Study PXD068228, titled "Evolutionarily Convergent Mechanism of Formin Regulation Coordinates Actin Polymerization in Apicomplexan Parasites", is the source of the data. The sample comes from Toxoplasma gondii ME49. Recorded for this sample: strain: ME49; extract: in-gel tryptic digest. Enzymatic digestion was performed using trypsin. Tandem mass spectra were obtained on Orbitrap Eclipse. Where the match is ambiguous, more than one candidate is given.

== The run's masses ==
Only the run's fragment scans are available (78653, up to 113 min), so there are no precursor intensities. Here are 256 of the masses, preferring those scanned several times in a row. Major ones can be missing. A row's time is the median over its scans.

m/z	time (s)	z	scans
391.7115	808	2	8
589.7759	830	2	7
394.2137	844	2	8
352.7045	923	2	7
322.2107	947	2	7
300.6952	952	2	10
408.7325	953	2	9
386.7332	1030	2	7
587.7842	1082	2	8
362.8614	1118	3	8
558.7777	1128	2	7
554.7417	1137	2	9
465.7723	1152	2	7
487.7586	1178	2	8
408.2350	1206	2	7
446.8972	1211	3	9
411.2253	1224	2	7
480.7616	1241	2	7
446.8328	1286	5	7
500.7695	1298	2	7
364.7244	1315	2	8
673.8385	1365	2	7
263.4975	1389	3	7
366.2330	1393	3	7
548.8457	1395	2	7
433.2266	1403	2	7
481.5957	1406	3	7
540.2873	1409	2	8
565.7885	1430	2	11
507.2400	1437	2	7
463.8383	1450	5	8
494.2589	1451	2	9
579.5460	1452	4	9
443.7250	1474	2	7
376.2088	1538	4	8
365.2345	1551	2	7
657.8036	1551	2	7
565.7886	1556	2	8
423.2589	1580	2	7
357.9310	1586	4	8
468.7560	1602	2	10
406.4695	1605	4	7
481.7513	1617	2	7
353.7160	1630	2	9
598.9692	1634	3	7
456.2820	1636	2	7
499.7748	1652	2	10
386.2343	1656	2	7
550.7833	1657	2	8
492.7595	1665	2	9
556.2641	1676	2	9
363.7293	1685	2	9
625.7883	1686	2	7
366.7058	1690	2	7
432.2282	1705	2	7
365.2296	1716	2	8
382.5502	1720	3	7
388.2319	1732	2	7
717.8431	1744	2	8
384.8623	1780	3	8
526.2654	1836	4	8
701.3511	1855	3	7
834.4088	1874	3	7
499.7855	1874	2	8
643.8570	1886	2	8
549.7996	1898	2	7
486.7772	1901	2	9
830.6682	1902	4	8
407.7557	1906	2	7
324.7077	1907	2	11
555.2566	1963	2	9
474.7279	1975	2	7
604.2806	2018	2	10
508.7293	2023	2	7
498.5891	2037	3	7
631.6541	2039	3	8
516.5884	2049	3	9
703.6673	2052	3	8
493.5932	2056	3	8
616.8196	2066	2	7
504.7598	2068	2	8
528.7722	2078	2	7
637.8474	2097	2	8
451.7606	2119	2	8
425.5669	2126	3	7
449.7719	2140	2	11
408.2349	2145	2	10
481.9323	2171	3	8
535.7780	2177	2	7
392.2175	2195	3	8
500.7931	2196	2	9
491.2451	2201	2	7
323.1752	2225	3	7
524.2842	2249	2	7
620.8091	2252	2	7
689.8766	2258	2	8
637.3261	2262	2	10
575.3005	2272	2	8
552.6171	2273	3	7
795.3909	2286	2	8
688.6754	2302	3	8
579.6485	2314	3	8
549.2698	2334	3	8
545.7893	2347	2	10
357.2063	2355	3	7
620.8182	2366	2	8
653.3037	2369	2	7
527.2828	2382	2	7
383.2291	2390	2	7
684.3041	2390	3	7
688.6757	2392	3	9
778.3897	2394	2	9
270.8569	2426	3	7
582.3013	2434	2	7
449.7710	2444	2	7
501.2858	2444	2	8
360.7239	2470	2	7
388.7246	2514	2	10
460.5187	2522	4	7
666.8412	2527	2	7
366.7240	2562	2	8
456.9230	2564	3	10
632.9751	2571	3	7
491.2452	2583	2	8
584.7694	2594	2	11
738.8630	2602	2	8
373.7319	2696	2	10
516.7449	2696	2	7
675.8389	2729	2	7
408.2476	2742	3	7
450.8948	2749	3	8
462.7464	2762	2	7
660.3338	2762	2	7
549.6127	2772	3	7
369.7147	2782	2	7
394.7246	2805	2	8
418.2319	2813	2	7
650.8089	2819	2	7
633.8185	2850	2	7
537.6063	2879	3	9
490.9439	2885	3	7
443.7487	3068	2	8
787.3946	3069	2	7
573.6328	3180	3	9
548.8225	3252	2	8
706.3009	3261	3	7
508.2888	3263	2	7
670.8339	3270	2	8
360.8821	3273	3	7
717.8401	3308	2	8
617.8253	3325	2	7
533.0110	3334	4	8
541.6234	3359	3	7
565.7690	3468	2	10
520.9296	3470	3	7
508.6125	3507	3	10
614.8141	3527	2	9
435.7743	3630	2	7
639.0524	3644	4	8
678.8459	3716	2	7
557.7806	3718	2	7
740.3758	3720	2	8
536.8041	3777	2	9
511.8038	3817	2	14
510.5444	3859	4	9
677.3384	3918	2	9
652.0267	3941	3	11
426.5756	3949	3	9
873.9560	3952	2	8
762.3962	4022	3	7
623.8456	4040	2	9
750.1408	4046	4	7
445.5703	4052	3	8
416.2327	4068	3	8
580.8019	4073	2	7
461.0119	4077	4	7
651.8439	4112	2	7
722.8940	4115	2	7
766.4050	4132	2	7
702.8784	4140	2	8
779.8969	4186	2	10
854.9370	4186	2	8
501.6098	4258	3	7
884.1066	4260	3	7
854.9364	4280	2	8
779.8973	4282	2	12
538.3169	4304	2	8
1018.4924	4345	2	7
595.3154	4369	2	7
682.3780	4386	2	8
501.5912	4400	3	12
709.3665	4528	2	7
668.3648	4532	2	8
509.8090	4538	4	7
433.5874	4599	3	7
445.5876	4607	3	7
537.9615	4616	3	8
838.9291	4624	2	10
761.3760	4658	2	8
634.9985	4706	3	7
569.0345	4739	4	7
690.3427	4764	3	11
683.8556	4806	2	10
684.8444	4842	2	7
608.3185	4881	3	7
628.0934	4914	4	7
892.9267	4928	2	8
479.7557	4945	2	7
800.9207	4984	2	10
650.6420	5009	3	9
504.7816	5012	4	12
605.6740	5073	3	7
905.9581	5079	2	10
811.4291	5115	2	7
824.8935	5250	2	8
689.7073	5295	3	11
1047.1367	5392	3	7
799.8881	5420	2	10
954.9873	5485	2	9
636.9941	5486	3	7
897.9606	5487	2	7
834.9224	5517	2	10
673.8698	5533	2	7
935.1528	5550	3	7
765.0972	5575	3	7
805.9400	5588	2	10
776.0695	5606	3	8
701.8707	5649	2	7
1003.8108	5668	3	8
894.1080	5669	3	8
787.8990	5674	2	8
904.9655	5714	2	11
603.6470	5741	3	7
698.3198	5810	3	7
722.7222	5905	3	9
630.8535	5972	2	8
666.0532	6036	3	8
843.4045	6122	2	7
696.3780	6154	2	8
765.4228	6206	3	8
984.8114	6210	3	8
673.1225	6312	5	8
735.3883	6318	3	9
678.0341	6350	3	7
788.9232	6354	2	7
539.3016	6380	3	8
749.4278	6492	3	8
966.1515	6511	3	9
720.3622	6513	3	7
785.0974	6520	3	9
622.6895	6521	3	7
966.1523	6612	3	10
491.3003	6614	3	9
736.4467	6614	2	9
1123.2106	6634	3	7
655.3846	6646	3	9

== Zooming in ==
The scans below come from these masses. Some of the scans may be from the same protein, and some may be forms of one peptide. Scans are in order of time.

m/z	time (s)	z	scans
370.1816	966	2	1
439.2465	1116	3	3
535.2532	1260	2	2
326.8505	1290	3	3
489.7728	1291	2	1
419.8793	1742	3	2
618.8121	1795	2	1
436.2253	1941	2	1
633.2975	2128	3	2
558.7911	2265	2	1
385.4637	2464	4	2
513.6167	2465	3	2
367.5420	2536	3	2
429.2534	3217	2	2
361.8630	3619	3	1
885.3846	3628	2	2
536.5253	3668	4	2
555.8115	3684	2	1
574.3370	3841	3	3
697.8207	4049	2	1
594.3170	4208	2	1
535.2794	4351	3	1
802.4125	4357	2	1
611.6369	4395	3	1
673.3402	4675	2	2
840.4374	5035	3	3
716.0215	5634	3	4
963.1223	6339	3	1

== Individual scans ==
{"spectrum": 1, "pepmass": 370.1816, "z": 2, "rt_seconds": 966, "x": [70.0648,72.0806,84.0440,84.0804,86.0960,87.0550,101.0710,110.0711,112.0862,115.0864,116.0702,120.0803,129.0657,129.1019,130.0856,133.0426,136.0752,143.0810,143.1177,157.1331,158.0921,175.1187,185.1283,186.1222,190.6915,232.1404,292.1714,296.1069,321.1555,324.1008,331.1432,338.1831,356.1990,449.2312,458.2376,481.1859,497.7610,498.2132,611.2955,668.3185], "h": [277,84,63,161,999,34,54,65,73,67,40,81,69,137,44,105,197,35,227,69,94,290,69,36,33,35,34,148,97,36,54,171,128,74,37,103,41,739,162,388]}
Ion assignments: 101.0710 -> a2; 112.0862 -> imm R-NH3; 120.0803 -> imm F; 129.0657 -> b2; 158.0921 -> y1-NH3; 175.1187 -> y1; 611.2955 -> y5; 668.3185 -> y6
Leading candidate: AGFMASR (very low, 30%)

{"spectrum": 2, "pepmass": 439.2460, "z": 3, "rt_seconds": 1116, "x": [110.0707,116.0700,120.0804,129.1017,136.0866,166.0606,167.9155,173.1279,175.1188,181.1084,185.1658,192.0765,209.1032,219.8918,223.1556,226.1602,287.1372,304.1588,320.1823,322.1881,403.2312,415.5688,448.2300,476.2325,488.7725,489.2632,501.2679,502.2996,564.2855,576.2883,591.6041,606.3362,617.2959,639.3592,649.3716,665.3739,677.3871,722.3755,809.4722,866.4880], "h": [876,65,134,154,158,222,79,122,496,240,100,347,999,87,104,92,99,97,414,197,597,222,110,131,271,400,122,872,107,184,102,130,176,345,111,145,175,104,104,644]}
Ion assignments: 175.1188 -> y1; 287.1372 -> y2-NH3; 304.1588 -> y2; 403.2312 -> y3
Leading candidate: KELSLDLNVER (low, 50%)

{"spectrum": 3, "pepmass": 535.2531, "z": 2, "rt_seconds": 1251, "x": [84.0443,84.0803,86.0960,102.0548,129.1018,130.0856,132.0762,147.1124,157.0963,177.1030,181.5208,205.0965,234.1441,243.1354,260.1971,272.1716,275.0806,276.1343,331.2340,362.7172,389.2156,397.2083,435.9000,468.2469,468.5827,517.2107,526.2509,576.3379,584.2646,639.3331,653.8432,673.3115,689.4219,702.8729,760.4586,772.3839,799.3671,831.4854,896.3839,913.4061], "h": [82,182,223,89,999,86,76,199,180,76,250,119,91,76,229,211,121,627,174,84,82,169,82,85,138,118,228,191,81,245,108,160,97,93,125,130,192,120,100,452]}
Ion assignments: 84.0443 -> imm E-H2O; 84.0803 -> imm K-NH3; 86.0960 -> imm L/I; 102.0548 -> imm E; 129.1018 -> a2; 130.0856 -> y1-NH3; 147.1124 -> y1; 157.0963 -> b2; 234.1441 -> y2; 243.1354 -> int(IE); 275.0806 -> int(NC[Carbamidomethyl]); 397.2083 -> y3; 526.2509 -> y4; 639.3331 -> y5; 799.3671 -> y6; 896.3839 -> y7-NH3; 913.4061 -> y7
Leading candidate: GVNC[Carbamidomethyl]IEYSK (high, 99%)
Probable co-eluting peptide: KEEQSAVAAIEATKK/3 at m/z 534.96, with 576.3379 -> y5; 673.3115 -> b6; 689.4219 -> y6; 760.4586 -> y7; 772.3839 -> b7; 831.4854 -> y8

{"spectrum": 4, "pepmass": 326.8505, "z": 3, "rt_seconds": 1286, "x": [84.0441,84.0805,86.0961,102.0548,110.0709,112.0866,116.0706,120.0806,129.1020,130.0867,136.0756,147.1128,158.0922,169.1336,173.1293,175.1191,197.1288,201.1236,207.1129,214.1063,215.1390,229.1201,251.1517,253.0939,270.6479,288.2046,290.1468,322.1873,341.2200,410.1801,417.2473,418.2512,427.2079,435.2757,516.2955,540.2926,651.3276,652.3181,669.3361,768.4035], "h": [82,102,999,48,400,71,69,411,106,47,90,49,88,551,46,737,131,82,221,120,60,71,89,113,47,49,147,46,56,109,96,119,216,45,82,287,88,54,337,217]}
Ion assignments: 84.0441 -> imm E-H2O; 86.0961 -> imm L/I; 102.0548 -> imm E; 110.0709 -> imm H; 112.0866 -> imm R-NH3; 158.0922 -> y1-NH3; 169.1336 -> int(PV-CO); 175.1191 -> y1; 197.1288 -> int(PV); 201.1236 -> int(VE-CO); 214.1063 -> y3(2+); 229.1201 -> int(VE); 251.1517 -> int(LH); 253.0939 -> int(HD); 270.6479 -> y4(2+); 290.1468 -> y2; 410.1801 -> y3-NH3; 427.2079 -> y3; 540.2926 -> y4; 651.3276 -> y5-H2O; 669.3361 -> y5; 768.4035 -> y6
Leading candidate: IPVELHDR (high, 99%)

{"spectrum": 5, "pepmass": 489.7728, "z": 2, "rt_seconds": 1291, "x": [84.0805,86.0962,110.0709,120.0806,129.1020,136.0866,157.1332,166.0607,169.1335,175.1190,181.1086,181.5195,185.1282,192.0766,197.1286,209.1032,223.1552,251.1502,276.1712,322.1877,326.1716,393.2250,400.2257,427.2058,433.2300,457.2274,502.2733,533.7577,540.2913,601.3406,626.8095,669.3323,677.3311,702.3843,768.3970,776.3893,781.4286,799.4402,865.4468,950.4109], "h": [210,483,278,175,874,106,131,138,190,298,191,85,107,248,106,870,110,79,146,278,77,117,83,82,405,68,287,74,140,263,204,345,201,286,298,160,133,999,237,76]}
Same neutral mass as scan 4, in a different charge state and at about the same time. Shared peaks include that scan's y1, y3, y4, y5 and y6.
Ion assignments: 86.0962 -> imm L/I; 110.0709 -> imm H; 175.1190 -> y1; 326.1716 -> int(PVE); 427.2058 -> y3; 433.2300 -> y7(2+); 540.2913 -> y4; 669.3323 -> y5; 768.3970 -> y6; 865.4468 -> y7
Leading candidate: IPVELHDR (high, 99%)

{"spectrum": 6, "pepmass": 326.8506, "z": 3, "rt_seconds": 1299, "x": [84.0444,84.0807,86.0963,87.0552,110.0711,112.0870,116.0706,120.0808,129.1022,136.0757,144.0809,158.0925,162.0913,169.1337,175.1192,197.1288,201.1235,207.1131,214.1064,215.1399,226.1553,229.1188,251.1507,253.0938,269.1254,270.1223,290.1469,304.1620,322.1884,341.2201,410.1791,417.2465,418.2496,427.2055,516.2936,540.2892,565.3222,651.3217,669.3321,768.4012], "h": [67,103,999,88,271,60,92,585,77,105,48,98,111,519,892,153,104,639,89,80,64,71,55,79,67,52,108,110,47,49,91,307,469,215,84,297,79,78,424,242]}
The same precursor as scan 4 and at about the same time. The peaks in common include scan 4's y1, y2, y3, y3(2+), y4, y5 and y6.
Ion assignments: 84.0444 -> imm E-H2O; 86.0963 -> imm L/I; 110.0711 -> imm H; 112.0870 -> imm R-NH3; 158.0925 -> y1-NH3; 169.1337 -> int(PV-CO); 175.1192 -> y1; 197.1288 -> int(PV); 201.1235 -> int(VE-CO); 214.1064 -> y3(2+); 229.1188 -> int(VE); 251.1507 -> int(LH); 253.0938 -> int(HD); 290.1469 -> y2; 410.1791 -> y3-NH3; 427.2055 -> y3; 540.2892 -> y4; 651.3217 -> y5-H2O; 669.3321 -> y5; 768.4012 -> y6
Leading candidate: IPVELHDR (high, 99%)

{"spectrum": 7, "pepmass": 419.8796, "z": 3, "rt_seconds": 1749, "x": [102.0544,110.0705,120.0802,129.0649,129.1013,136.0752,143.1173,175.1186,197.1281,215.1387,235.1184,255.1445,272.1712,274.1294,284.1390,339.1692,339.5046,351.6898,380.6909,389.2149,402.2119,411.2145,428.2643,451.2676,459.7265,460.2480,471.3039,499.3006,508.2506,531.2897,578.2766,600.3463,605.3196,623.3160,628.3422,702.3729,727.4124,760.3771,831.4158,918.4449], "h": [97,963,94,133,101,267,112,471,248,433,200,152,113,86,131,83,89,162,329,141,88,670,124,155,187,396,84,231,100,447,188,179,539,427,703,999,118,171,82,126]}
Ion assignments: 102.0544 -> a1; 110.0705 -> imm H; 136.0752 -> imm Y; 175.1186 -> y1; 215.1387 -> a2; 339.1692 -> y9(3+); 339.5046 -> y9(3+) 13C; 380.6909 -> y6(2+); 451.2676 -> y3; 459.7265 -> y8(2+); 508.2506 -> y9(2+); 623.3160 -> y5; 760.3771 -> y6; 831.4158 -> y7; 918.4449 -> y8
Leading candidate: EIPSAHGDYIR (high, 99%)
Probable co-eluting peptide: RLSAAEVAAVDR/3 at m/z 419.90, with 389.2149 -> y3; 428.2643 -> b4; 499.3006 -> b5; 531.2897 -> y5; 628.3422 -> b6; 727.4124 -> b7

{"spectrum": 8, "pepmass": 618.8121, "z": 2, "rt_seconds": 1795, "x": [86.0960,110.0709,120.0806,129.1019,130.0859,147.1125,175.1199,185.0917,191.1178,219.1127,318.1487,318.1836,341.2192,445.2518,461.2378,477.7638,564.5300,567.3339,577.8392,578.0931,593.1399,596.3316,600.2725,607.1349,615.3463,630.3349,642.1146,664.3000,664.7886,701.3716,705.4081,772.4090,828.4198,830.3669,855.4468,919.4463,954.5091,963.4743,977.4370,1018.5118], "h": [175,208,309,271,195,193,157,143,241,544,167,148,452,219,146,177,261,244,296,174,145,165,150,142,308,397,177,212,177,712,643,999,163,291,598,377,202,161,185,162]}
Ion assignments: 120.0806 -> imm F; 175.1199 -> y1; 191.1178 -> a2; 219.1127 -> b2; 318.1487 -> int(AVM[Oxidation]); 318.1836 -> b3; 445.2518 -> y4; 630.3349 -> y6; 701.3716 -> y7; 772.4090 -> y8; 855.4468 -> y9-CH4SO; 919.4463 -> y9; 954.5091 -> y10-CH4SO; 1018.5118 -> y10
Leading candidate: FAVM[Oxidation]AANAAQAR (high, 99%)

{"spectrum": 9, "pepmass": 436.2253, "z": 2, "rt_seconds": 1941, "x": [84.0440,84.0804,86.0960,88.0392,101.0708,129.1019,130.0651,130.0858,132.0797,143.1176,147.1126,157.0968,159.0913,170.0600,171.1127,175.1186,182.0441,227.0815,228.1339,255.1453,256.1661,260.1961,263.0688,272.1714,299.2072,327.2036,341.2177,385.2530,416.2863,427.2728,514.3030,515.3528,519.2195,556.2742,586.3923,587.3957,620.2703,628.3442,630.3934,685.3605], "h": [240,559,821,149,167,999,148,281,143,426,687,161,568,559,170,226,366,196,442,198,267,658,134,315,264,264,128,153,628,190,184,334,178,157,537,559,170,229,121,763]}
Ion assignments: 84.0440 -> imm E-H2O; 86.0960 -> imm L/I; 159.0913 -> imm W; 175.1186 -> y1; 255.1453 -> y2-NH3; 272.1714 -> y2; 385.2530 -> y3; 514.3030 -> y4; 628.3442 -> y5; 685.3605 -> y6
Leading candidate: WGNEIPR (high, 99%)
Probable co-eluting peptide: DM[Oxidation]KQTVAVGVIK/3 at m/z 435.58, with 147.1126 -> y1; 260.1961 -> y2; 263.0688 -> b2; 416.2863 -> y4; 515.3528 -> y5; 519.2195 -> b4; 586.3923 -> y6; 620.2703 -> b5

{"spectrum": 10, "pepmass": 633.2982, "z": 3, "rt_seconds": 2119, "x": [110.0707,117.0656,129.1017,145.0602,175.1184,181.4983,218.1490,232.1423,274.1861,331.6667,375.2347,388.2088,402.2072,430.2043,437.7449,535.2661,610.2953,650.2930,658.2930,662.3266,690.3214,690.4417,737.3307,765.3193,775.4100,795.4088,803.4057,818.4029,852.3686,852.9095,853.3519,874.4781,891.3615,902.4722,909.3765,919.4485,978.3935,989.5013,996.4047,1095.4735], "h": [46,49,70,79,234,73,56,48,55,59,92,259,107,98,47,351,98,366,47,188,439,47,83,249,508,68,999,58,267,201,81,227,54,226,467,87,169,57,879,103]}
Ion assignments: 117.0656 -> a2; 145.0602 -> b2; 175.1184 -> y1; 274.1861 -> y2; 375.2347 -> y3; 402.2072 -> b7(2+); 430.2043 -> b4; 535.2661 -> y4; 650.2930 -> y5; 662.3266 -> a6; 690.3214 -> b6; 765.3193 -> y6; 775.4100 -> a7; 803.4057 -> b7; 874.4781 -> a8; 891.3615 -> y8-H2O; 902.4722 -> b8; 909.3765 -> y8; 978.3935 -> y9-H2O; 989.5013 -> b9; 996.4047 -> y9; 1095.4735 -> y10
Leading candidate: SGERPYLVSGSDDC[Carbamidomethyl]TVR (high, 99%)

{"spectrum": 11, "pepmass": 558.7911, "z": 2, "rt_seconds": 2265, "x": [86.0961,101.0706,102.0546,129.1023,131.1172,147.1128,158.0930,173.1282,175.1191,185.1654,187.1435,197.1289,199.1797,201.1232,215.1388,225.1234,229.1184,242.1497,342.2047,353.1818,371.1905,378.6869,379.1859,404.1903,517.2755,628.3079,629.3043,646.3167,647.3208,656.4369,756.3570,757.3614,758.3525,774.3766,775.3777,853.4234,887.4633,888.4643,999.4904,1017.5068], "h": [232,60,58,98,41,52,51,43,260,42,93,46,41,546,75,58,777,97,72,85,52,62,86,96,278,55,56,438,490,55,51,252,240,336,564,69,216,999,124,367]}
Ion assignments: 101.0706 -> imm Q; 102.0546 -> imm E; 158.0930 -> y1-NH3; 175.1191 -> y1; 201.1232 -> a2; 229.1184 -> b2; 888.4643 -> y7; 999.4904 -> y8-H2O; 1017.5068 -> y8
Leading candidate: VENEVSRQR (very low, 35%)

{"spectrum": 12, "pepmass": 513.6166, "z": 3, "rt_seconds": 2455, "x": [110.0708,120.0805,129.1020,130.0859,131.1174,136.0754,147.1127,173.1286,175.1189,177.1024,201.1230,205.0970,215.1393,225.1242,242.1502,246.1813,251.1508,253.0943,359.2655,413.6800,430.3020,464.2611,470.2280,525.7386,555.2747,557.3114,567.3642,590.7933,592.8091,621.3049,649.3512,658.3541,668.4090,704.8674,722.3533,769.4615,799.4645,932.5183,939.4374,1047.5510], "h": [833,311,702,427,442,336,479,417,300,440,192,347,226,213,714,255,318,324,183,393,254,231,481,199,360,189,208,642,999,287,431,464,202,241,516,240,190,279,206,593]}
Ion assignments: 110.0708 -> imm H; 129.1020 -> y1-H2O; 130.0859 -> y1-NH3; 136.0754 -> imm Y; 147.1127 -> y1; 225.1242 -> b2-NH3; 242.1502 -> b2; 246.1813 -> y2; 251.1508 -> int(IH); 253.0943 -> int(HD); 359.2655 -> y3; 430.3020 -> y4; 555.2747 -> b9(2+); 567.3642 -> y5; 590.7933 -> b10(2+); 592.8091 -> y10(2+); 649.3512 -> y11(2+); 668.4090 -> y6; 704.8674 -> y12-NH3(2+); 769.4615 -> y7; 932.5183 -> y8; 1047.5510 -> y9
Leading candidate: LQIHDYTTHALVK (high, 99%)

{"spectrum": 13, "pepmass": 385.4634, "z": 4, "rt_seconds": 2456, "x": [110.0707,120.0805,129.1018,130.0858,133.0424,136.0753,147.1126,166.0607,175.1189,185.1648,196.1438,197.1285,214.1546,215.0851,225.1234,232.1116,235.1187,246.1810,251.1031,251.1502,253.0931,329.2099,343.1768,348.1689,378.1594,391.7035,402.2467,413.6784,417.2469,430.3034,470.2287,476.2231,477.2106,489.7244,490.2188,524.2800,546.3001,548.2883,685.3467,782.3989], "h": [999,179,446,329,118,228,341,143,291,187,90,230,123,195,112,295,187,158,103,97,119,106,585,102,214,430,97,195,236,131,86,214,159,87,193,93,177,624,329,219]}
The same neutral mass as scan 12, at another charge and at about the same time. Shared peaks include scan 12's y1, y2 and y4.
Ion assignments: 110.0707 -> imm H; 129.1018 -> y1-H2O; 130.0858 -> y1-NH3; 136.0753 -> imm Y; 147.1126 -> y1; 214.1546 -> a2; 225.1234 -> b2-NH3; 246.1810 -> y2; 430.3034 -> y4; 524.2800 -> y9(2+)
Leading candidate: LQIHDYTTHALVK (fairly high, 90%)

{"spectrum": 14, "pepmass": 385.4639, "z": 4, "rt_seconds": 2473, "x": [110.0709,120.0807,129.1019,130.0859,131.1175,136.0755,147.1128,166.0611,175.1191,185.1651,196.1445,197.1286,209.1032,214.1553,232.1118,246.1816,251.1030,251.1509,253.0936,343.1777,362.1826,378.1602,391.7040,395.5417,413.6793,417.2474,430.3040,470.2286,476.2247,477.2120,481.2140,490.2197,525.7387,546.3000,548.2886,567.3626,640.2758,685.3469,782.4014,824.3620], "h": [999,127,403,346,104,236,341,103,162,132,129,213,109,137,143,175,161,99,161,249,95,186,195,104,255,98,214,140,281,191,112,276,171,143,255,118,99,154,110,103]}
The same neutral mass as scan 12, at another charge and at about the same time. Recurring here: scan 12's y1, y2, y4 and y5.
Ion assignments: 110.0709 -> imm H; 129.1019 -> y1-H2O; 130.0859 -> y1-NH3; 136.0755 -> imm Y; 147.1128 -> y1; 214.1553 -> a2; 246.1816 -> y2; 395.5417 -> y10(3+); 430.3040 -> y4; 567.3626 -> y5
Leading candidate: LQIHDYTTHALVK (fairly high, 90%)

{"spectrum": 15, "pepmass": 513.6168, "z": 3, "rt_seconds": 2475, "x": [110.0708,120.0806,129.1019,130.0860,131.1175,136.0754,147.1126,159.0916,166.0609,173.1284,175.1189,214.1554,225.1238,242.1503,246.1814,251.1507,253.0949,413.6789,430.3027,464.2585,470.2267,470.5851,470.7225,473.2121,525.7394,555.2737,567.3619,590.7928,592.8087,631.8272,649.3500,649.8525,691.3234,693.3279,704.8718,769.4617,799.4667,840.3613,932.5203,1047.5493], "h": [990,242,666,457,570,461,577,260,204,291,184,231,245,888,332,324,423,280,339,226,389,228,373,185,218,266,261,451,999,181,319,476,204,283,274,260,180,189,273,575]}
The same precursor as scan 12 and at about the same time. The peaks in common include scan 12's y2, y4, y5, y7, y8, y9, y10(2+) and y11(2+).
Ion assignments: 110.0708 -> imm H; 129.1019 -> y1-H2O; 130.0860 -> y1-NH3; 136.0754 -> imm Y; 147.1126 -> y1; 214.1554 -> a2; 225.1238 -> b2-NH3; 242.1503 -> b2; 246.1814 -> y2; 251.1507 -> int(IH); 253.0949 -> int(HD); 430.3027 -> y4; 555.2737 -> b9(2+); 567.3619 -> y5; 590.7928 -> b10(2+); 592.8087 -> y10(2+); 649.3500 -> y11(2+); 649.8525 -> y11(2+) 13C; 704.8718 -> y12-NH3(2+); 769.4617 -> y7; 932.5203 -> y8; 1047.5493 -> y9
Leading candidate: LQIHDYTTHALVK (high, 99%)

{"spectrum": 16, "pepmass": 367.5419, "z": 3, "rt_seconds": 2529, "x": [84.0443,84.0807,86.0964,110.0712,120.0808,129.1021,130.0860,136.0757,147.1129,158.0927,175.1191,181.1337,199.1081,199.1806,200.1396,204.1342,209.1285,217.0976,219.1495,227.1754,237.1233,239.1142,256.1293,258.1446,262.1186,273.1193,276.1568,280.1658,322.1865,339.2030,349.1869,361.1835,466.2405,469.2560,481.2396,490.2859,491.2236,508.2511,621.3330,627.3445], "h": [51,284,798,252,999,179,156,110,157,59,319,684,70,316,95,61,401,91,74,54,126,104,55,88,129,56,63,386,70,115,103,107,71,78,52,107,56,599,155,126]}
Ion assignments: 84.0443 -> imm E-H2O; 84.0807 -> imm K-NH3; 86.0964 -> imm L/I; 110.0712 -> imm H; 120.0808 -> imm F; 129.1021 -> y1-H2O; 130.0860 -> y1-NH3; 147.1129 -> y1; 219.1495 -> a2; 258.1446 -> y2-H2O; 276.1568 -> y2; 361.1835 -> b3; 466.2405 -> int(NIHT); 481.2396 -> int(HTLE); 490.2859 -> y4; 627.3445 -> y5
Leading candidate: VFNIHTLEK (high, 99%)

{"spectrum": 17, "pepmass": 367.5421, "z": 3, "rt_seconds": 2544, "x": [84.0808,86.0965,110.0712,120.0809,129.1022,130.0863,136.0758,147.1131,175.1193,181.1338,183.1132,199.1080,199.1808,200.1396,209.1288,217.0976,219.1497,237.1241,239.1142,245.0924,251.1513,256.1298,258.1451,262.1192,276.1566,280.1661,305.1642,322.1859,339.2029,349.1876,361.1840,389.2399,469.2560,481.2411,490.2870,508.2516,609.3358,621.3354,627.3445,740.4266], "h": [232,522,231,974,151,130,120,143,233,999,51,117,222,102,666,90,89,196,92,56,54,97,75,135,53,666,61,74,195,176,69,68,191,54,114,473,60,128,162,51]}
The same precursor as scan 16 and at about the same time. Shared peaks include scan 16's b3, y1, y2, y4 and y5.
Ion assignments: 84.0808 -> imm K-NH3; 86.0965 -> imm L/I; 110.0712 -> imm H; 120.0809 -> imm F; 129.1022 -> y1-H2O; 130.0863 -> y1-NH3; 147.1131 -> y1; 219.1497 -> a2; 258.1451 -> y2-H2O; 276.1566 -> y2; 361.1840 -> b3; 389.2399 -> y3; 481.2411 -> int(HTLE); 490.2870 -> y4; 609.3358 -> y5-H2O; 627.3445 -> y5; 740.4266 -> y6
Leading candidate: VFNIHTLEK (high, 99%)

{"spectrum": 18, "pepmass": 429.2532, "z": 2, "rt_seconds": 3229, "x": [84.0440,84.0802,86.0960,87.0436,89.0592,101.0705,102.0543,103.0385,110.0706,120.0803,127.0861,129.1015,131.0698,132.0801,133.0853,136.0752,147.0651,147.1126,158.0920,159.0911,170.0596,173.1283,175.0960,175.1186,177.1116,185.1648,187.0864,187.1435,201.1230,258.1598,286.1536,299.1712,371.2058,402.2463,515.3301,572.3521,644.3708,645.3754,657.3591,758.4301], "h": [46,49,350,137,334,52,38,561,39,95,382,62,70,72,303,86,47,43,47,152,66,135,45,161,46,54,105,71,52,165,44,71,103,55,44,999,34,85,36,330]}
Ion assignments: 84.0440 -> imm Q-NH3; 86.0960 -> imm L/I; 101.0705 -> imm Q; 158.0920 -> y1-NH3; 159.0911 -> imm W; 175.1186 -> y1; 258.1598 -> a2; 286.1536 -> b2; 299.1712 -> int(GIQ); 371.2058 -> y6-NH3(2+); 402.2463 -> y3; 515.3301 -> y4; 572.3521 -> y5; 758.4301 -> y6
Leading candidate: VWGIQVR (high, 99%)

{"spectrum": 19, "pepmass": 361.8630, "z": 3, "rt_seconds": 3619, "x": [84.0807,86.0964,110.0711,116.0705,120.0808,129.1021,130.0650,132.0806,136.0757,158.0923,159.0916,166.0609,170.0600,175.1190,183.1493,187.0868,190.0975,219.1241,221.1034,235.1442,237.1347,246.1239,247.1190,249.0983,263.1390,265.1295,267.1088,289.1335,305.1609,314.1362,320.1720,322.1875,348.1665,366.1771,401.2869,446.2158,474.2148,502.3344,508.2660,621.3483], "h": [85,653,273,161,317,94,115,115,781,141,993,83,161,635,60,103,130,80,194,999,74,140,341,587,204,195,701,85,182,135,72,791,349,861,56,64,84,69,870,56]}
Ion assignments: 86.0964 -> imm L/I; 110.0711 -> imm H; 120.0808 -> imm F; 158.0923 -> y1-NH3; 159.0916 -> imm W; 175.1190 -> y1; 237.1347 -> int(HV); 246.1239 -> y3-NH3(2+); 249.0983 -> b2-H2O; 267.1088 -> b2; 305.1609 -> y2-NH3; 322.1875 -> y2; 348.1665 -> b3-H2O; 366.1771 -> b3; 508.2660 -> y3; 621.3483 -> y4
Leading candidate: EHVPLWFR (high, 99%)

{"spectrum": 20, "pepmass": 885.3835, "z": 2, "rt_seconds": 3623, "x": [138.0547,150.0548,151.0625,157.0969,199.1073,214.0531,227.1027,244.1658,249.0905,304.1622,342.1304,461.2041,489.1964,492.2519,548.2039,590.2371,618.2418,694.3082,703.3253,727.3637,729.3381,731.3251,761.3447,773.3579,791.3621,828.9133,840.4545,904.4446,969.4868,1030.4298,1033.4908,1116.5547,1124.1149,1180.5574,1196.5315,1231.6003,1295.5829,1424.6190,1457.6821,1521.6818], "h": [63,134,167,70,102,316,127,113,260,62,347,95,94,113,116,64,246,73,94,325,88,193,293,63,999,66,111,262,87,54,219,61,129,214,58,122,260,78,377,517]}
Ion assignments: 199.1073 -> int(PE-CO); 227.1027 -> int(PE); 244.1658 -> y2; 249.0905 -> b2; 342.1304 -> int(PED); 489.1964 -> int(PEDF); 492.2519 -> y4; 548.2039 -> int(PSDTM[Oxidation]); 618.2418 -> int(PEDFE); 694.3082 -> y6; 727.3637 -> y7-CH4SO; 731.3251 -> int(PEDFEL); 761.3447 -> y13(2+); 773.3579 -> y7-H2O; 791.3621 -> y7; 904.4446 -> y8; 969.4868 -> y9-CH4SO; 1033.4908 -> y9; 1116.5547 -> y10-CH4SO; 1180.5574 -> y10; 1295.5829 -> y11; 1424.6190 -> y12; 1457.6821 -> y13-CH4SO; 1521.6818 -> y13
Leading candidate: TM[Oxidation]PEDFELPSDTM[Oxidation]PK (high, 99%)

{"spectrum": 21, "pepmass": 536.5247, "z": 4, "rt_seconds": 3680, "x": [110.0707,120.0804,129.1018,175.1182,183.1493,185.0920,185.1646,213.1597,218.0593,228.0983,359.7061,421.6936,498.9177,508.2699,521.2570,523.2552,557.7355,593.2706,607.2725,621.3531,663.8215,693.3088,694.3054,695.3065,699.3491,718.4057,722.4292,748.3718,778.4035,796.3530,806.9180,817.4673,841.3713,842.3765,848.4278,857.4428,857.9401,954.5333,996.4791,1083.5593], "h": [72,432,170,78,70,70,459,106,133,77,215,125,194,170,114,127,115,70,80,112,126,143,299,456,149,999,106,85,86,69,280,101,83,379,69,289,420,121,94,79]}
Against scan 19, the neutral mass is about 1059.50 Da heavier. The peaks in common include scan 19's y1, y3 and y4.
Ion assignments: 110.0707 -> imm H; 120.0804 -> imm F; 175.1182 -> y1; 185.1646 -> a2; 213.1597 -> b2; 218.0593 -> int(GC[Carbamidomethyl]); 359.7061 -> y5(2+); 508.2699 -> y3; 621.3531 -> y4; 663.8215 -> b13(2+); 718.4057 -> y5; 778.4035 -> y13(2+); 806.9180 -> y14(2+); 817.4673 -> y6; 848.4278 -> y15-H2O(2+); 857.4428 -> y15(2+); 857.9401 -> y15(2+) 13C; 954.5333 -> y7; 1083.5593 -> y8
Leading candidate: IVGC[Carbamidomethyl]TGGTGEKEHVPLWFR (high, 99%)

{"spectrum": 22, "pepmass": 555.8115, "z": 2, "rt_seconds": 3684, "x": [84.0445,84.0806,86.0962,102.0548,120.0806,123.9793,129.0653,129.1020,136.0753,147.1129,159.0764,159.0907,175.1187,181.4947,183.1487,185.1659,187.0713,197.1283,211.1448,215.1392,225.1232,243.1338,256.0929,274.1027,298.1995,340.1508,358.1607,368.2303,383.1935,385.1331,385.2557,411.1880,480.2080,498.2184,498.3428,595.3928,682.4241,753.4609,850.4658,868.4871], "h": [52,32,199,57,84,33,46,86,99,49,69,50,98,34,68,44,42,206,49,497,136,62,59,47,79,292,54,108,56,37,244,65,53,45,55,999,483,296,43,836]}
Ion assignments: 84.0445 -> imm E-H2O; 86.0962 -> imm L/I; 102.0548 -> a1; 159.0764 -> int(AS); 175.1187 -> y1; 183.1487 -> int(PL-CO); 187.0713 -> int(DA); 211.1448 -> int(PL); 215.1392 -> a2; 225.1232 -> b2-H2O; 243.1338 -> b2; 256.0929 -> int(DAS-H2O); 274.1027 -> int(DAS); 298.1995 -> y5(2+); 340.1508 -> b3-H2O; 358.1607 -> b3; 368.2303 -> y3-NH3; 385.2557 -> y3; 411.1880 -> b4-H2O; 498.2184 -> b5-H2O; 498.3428 -> y4; 595.3928 -> y5; 682.4241 -> y6; 753.4609 -> y7; 868.4871 -> y8
Leading candidate: EIDASPLPLR (high, 99%)

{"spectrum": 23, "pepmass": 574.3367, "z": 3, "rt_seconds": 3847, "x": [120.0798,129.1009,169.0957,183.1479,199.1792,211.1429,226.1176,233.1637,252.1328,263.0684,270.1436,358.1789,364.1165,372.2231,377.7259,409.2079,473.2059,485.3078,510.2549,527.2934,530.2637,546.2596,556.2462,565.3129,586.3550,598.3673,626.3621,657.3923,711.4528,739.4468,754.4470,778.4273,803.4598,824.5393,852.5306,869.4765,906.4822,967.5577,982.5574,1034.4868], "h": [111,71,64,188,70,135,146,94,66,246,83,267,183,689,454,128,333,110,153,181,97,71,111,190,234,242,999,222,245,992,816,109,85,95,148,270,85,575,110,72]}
Ion assignments: 129.1009 -> y1-H2O; 169.0957 -> int(PA); 183.1479 -> int(LP-CO); 211.1429 -> int(LP); 226.1176 -> int(PQ); 252.1328 -> int(PAT-H2O); 270.1436 -> int(PAT); 372.2231 -> y3; 377.7259 -> y7(2+); 485.3078 -> y4; 527.2934 -> b5; 586.3550 -> y5; 598.3673 -> a6; 626.3621 -> b6; 657.3923 -> y6; 711.4528 -> a7; 739.4468 -> b7; 754.4470 -> y7; 824.5393 -> a8; 852.5306 -> b8; 869.4765 -> y8; 967.5577 -> b9; 982.5574 -> y9
Leading candidate: LRGEAVILDPATLPQK (high, 99%)

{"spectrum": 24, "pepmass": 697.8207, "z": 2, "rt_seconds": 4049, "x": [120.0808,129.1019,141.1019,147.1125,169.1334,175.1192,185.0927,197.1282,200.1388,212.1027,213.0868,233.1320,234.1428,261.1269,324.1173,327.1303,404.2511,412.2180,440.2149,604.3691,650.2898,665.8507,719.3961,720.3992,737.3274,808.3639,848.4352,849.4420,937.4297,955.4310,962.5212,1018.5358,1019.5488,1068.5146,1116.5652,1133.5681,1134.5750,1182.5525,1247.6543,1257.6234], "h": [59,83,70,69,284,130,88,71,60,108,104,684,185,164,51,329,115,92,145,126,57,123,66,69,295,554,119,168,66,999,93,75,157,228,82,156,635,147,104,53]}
Ion assignments: 120.0808 -> imm F; 175.1192 -> y1; 185.0927 -> a2; 212.1027 -> int(PN); 213.0868 -> b2; 327.1303 -> b3; 412.2180 -> a4; 440.2149 -> b4; 650.2898 -> y5; 737.3274 -> y6; 808.3639 -> y7; 937.4297 -> y8-H2O; 955.4310 -> y8; 1068.5146 -> y9; 1182.5525 -> y10
Leading candidate: DPNLFASC[Carbamidomethyl]SLDR (high, 99%)

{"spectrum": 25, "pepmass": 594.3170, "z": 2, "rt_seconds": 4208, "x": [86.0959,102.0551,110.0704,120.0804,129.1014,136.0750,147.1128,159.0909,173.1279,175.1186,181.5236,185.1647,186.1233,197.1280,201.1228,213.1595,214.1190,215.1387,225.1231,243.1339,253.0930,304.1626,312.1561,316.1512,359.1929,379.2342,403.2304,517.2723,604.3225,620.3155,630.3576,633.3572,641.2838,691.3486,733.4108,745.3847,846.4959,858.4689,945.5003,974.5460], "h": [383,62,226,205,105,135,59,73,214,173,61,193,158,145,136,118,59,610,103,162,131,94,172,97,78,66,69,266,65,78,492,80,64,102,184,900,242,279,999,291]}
Ion assignments: 86.0959 -> imm L/I; 102.0551 -> a1; 173.1279 -> int(LS-CO); 175.1186 -> y1; 186.1233 -> int(NV-CO); 201.1228 -> int(LS); 214.1190 -> int(NV); 215.1387 -> a2; 225.1231 -> b2-H2O; 243.1339 -> b2; 304.1626 -> y2; 312.1561 -> b3-H2O; 316.1512 -> int(SLD); 403.2304 -> y3; 517.2723 -> y4; 630.3576 -> y5; 745.3847 -> y6; 858.4689 -> y7; 945.5003 -> y8
Leading candidate: ELSLDLNVER (high, 99%)

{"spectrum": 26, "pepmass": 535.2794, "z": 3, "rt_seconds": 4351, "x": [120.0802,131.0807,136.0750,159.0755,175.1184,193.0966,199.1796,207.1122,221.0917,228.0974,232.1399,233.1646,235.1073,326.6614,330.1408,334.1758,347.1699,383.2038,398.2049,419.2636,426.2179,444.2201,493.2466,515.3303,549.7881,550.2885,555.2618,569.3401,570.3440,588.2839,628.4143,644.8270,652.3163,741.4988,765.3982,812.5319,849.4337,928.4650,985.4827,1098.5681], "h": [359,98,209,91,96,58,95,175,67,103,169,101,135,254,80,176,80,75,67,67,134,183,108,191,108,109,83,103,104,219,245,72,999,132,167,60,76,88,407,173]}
Ion assignments: 120.0802 -> imm F; 131.0807 -> a2; 136.0750 -> imm Y; 159.0755 -> b2; 175.1184 -> y1; 193.0966 -> int(GY-CO); 207.1122 -> int(SF-CO); 221.0917 -> int(GY); 228.0974 -> b3-H2O; 235.1073 -> int(SF); 326.6614 -> y5(2+); 334.1758 -> int(LGY); 383.2038 -> y6(2+); 426.2179 -> y3; 493.2466 -> y8(2+); 549.7881 -> y9(2+); 550.2885 -> y9(2+) 13C; 555.2618 -> y4; 652.3163 -> y5; 765.3982 -> y6; 928.4650 -> y7; 985.4827 -> y8; 1098.5681 -> y9
Leading candidate: ASSFILGYLPEHNR (high, 99%)

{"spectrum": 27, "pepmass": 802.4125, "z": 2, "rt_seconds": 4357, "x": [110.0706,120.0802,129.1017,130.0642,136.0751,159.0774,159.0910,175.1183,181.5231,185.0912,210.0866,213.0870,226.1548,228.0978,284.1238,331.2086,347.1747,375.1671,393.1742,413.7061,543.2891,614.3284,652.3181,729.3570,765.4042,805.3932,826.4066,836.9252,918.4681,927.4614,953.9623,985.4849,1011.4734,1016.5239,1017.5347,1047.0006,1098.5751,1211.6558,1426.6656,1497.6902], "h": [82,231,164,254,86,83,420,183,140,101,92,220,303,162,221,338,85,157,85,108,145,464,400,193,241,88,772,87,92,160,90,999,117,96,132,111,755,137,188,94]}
The same neutral mass as scan 26, at another charge and at about the same time. Shared peaks include scan 26's b2, y1, y5, y6, y8 and y9.
Ion assignments: 110.0706 -> imm H; 120.0802 -> imm F; 136.0751 -> imm Y; 159.0774 -> b2; 175.1183 -> y1; 228.0978 -> b3-H2O; 375.1671 -> b4-H2O; 393.1742 -> b4; 652.3181 -> y5; 765.4042 -> y6; 985.4849 -> y8; 1098.5751 -> y9; 1211.6558 -> y10
Leading candidate: ASSFILGYLPEHNR (high, 99%)

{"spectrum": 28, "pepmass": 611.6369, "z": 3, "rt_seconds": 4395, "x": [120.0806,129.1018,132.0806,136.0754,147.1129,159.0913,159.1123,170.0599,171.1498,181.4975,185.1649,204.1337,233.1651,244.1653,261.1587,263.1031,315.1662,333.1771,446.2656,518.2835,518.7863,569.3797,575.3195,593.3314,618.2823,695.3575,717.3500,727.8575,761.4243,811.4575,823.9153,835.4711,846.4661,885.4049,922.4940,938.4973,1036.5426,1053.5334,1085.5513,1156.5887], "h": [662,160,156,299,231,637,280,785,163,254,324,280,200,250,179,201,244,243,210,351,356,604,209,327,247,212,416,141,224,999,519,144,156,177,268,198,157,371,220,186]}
Ion assignments: 120.0806 -> imm F; 129.1018 -> y1-H2O; 136.0754 -> imm Y; 147.1129 -> y1; 159.0913 -> imm W; 204.1337 -> y2; 315.1662 -> y3-H2O; 333.1771 -> y3; 446.2656 -> y4; 575.3195 -> y5-H2O; 593.3314 -> y5; 823.9153 -> y15(2+); 922.4940 -> y8; 1085.5513 -> y9; 1156.5887 -> y10
Leading candidate: WPAGHQAYSELFLEGK (high, 99%)

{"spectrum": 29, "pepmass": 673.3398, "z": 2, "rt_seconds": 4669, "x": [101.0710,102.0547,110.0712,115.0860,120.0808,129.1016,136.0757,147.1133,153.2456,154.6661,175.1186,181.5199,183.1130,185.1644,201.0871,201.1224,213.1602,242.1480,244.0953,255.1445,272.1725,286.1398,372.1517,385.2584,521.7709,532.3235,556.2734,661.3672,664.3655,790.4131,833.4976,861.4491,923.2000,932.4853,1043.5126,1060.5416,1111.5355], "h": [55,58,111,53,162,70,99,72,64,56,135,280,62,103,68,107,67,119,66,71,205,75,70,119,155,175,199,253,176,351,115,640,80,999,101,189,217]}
Ion assignments: 101.0710 -> imm Q; 102.0547 -> imm E; 120.0808 -> imm F; 175.1186 -> y1; 201.0871 -> int(AE); 242.1480 -> int(LQ); 255.1445 -> y2-NH3; 272.1725 -> y2; 286.1398 -> b3; 385.2584 -> y3; 521.7709 -> y9-H2O(2+); 532.3235 -> y4; 556.2734 -> b6; 661.3672 -> y5; 790.4131 -> y6; 861.4491 -> y7; 932.4853 -> y8; 1043.5126 -> y9-NH3; 1060.5416 -> y9
Leading candidate: GDLQAAEEFLPR (high, 99%)

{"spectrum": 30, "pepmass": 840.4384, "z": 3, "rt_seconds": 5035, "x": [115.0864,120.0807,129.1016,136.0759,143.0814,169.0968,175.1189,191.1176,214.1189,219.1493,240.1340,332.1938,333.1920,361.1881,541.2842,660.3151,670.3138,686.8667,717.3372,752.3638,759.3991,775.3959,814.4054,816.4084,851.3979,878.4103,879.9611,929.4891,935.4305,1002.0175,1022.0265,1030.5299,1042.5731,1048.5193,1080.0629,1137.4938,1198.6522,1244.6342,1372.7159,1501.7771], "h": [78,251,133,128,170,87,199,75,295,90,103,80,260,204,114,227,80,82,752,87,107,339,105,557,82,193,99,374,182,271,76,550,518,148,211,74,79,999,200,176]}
Ion assignments: 115.0864 -> a2; 120.0807 -> imm F; 143.0814 -> b2; 175.1189 -> y1; 214.1189 -> b3; 333.1920 -> a4; 361.1881 -> b4; 686.8667 -> b14(2+); 775.3959 -> y7; 879.9611 -> y16(2+); 935.4305 -> y8; 1002.0175 -> y18(2+); 1022.0265 -> y19-NH3(2+); 1030.5299 -> y19(2+); 1048.5193 -> y9; 1080.0629 -> y20(2+); 1244.6342 -> y11; 1372.7159 -> b14; 1501.7771 -> y13
Leading candidate: AAAFVGPFGTVEKPVLC[Carbamidomethyl]PSVTTDR (high, 99%)
Probable co-eluting peptide: GFYDGVLLVGPC[Carbamidomethyl]AGQK/2 at m/z 840.92, with 332.1938 -> y3; 660.3151 -> y6; 717.3372 -> y7; 752.3638 -> b7; 816.4084 -> y8; 929.4891 -> y9; 1042.5731 -> y10

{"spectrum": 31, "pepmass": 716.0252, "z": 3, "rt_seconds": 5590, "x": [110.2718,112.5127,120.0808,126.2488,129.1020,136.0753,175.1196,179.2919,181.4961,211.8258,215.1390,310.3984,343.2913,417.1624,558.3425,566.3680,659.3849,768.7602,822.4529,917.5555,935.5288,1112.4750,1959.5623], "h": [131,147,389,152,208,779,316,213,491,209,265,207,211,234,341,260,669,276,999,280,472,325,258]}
Ion assignments: 120.0808 -> imm F; 136.0753 -> imm Y; 175.1196 -> y1; 558.3425 -> y5; 659.3849 -> y6; 822.4529 -> y7; 935.5288 -> y8; 1112.4750 -> b10
Leading candidate: FIAVC[Carbamidomethyl]GDGEYVIYTAQALR (fairly high, 90%)

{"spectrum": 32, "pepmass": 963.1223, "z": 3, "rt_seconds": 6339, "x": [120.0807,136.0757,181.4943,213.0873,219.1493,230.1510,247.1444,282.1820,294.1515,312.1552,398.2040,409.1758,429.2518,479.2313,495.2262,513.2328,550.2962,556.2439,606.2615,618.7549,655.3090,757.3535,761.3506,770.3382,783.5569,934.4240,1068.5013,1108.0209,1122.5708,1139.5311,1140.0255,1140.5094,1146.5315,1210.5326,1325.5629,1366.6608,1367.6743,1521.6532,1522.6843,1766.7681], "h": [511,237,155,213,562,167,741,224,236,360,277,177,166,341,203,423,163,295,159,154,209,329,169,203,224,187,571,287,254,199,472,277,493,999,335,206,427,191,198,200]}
Ion assignments: 120.0807 -> imm F; 136.0757 -> imm Y; 213.0873 -> int(PD); 219.1493 -> a2; 230.1510 -> y2-CH4SO; 247.1444 -> b2; 294.1515 -> y2; 312.1552 -> int(PVD); 398.2040 -> int(PDGK); 409.1758 -> y3; 479.2313 -> b4-H2O; 513.2328 -> int(PDGKD); 556.2439 -> y4; 655.3090 -> y5; 761.3506 -> y13(2+); 770.3382 -> y6; 1108.0209 -> b20-H2O(2+); 1139.5311 -> y20(2+); 1140.0255 -> y20(2+) 13C; 1146.5315 -> y10-CH4SO; 1210.5326 -> y10; 1325.5629 -> y11; 1366.6608 -> b12; 1521.6532 -> y13
Leading candidate: VFYSLPDGKDPFPVDPDVEDVFDM[Oxidation]K (fairly high, 90%)

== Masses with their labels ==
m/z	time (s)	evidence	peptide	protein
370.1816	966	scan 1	AGFMASR (only a guess)	Uncharacterized protein (A0A7J6KFJ9), if the peptide is right
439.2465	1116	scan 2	KELSLDLNVER (uncertain)	Beta'-coat protein (S8GEA9), if the peptide is right
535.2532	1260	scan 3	GVNC[Carbamidomethyl]IEYSK	Beta'-coat protein (S8GEA9)
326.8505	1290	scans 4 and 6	IPVELHDR	Beta'-coat protein (S8GEA9)
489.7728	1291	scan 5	IPVELHDR	Beta'-coat protein (S8GEA9)
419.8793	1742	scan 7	EIPSAHGDYIR	Beta'-coat protein (S8GEA9)
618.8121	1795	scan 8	FAVM[Oxidation]AANAAQAR	Beta'-coat protein (S8GEA9)
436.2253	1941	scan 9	WGNEIPR	Uncharacterized protein (A0A7J6KFJ9)
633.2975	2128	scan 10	SGERPYLVSGSDDC[Carbamidomethyl]TVR	Beta'-coat protein (S8GEA9)
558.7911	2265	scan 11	VENEVSRQR (only a guess)	Uncharacterized protein (A0A7J6KFJ9), if the peptide is right
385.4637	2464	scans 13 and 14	LQIHDYTTHALVK	Beta'-coat protein (S8GEA9)
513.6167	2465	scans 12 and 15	LQIHDYTTHALVK	Beta'-coat protein (S8GEA9)
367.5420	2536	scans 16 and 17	VFNIHTLEK	Beta'-coat protein (S8GEA9)
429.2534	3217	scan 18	VWGIQVR	Beta'-coat protein (S8GEA9)
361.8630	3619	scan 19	EHVPLWFR	Uncharacterized protein (A0A7J6KFJ9)
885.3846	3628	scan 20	TM[Oxidation]PEDFELPSDTM[Oxidation]PK	Uncharacterized protein (A0A7J6KFJ9)
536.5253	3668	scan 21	IVGC[Carbamidomethyl]TGGTGEKEHVPLWFR	Uncharacterized protein (A0A7J6KFJ9)
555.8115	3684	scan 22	EIDASPLPLR	Beta'-coat protein (S8GEA9)
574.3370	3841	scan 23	LRGEAVILDPATLPQK	Uncharacterized protein (A0A7J6KFJ9)
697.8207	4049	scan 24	DPNLFASC[Carbamidomethyl]SLDR	Beta'-coat protein (S8GEA9)
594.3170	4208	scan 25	ELSLDLNVER	Beta'-coat protein (S8GEA9)
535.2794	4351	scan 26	ASSFILGYLPEHNR	Beta'-coat protein (S8GEA9)
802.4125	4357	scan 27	ASSFILGYLPEHNR	Beta'-coat protein (S8GEA9)
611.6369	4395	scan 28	WPAGHQAYSELFLEGK	Uncharacterized protein (A0A7J6KFJ9)
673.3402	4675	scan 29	GDLQAAEEFLPR	Beta'-coat protein (S8GEA9)
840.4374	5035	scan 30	AAAFVGPFGTVEKPVLC[Carbamidomethyl]PSVTTDR	Uncharacterized protein (A0A7J6KFJ9)
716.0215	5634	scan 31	FIAVC[Carbamidomethyl]GDGEYVIYTAQALR	Beta'-coat protein (S8GEA9)
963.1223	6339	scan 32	VFYSLPDGKDPFPVDPDVEDVFDM[Oxidation]K	Uncharacterized protein (A0A7J6KFJ9)

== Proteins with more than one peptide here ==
- Scans 3, 4, 5, 6, 7, 8, 10, 12, 13, 14, 15, 16, 17, 18, 22, 24, 25, 26, 27, 29 and 31: 14 peptides of Beta'-coat protein (TGME49_235020, S8GEA9). These scans cover residues 39-61, 83-91, 94-104, 155-166, 170-176, 203-228, 284-293, 414-432, 543-554, 613-626 and 655-674 of its 1256 residues. Scan 2 may belong here too.
- Scans 9, 19, 20, 21, 23, 28, 30 and 32: 8 peptides of Uncharacterized protein (TGRH88_021840, A0A7J6KFJ9). These scans cover residues 1917-1931, 1955-1970, 2003-2045, 2066-2090 and 2107-2129 of its 2141 residues. Scans 1 and 11 may belong here too.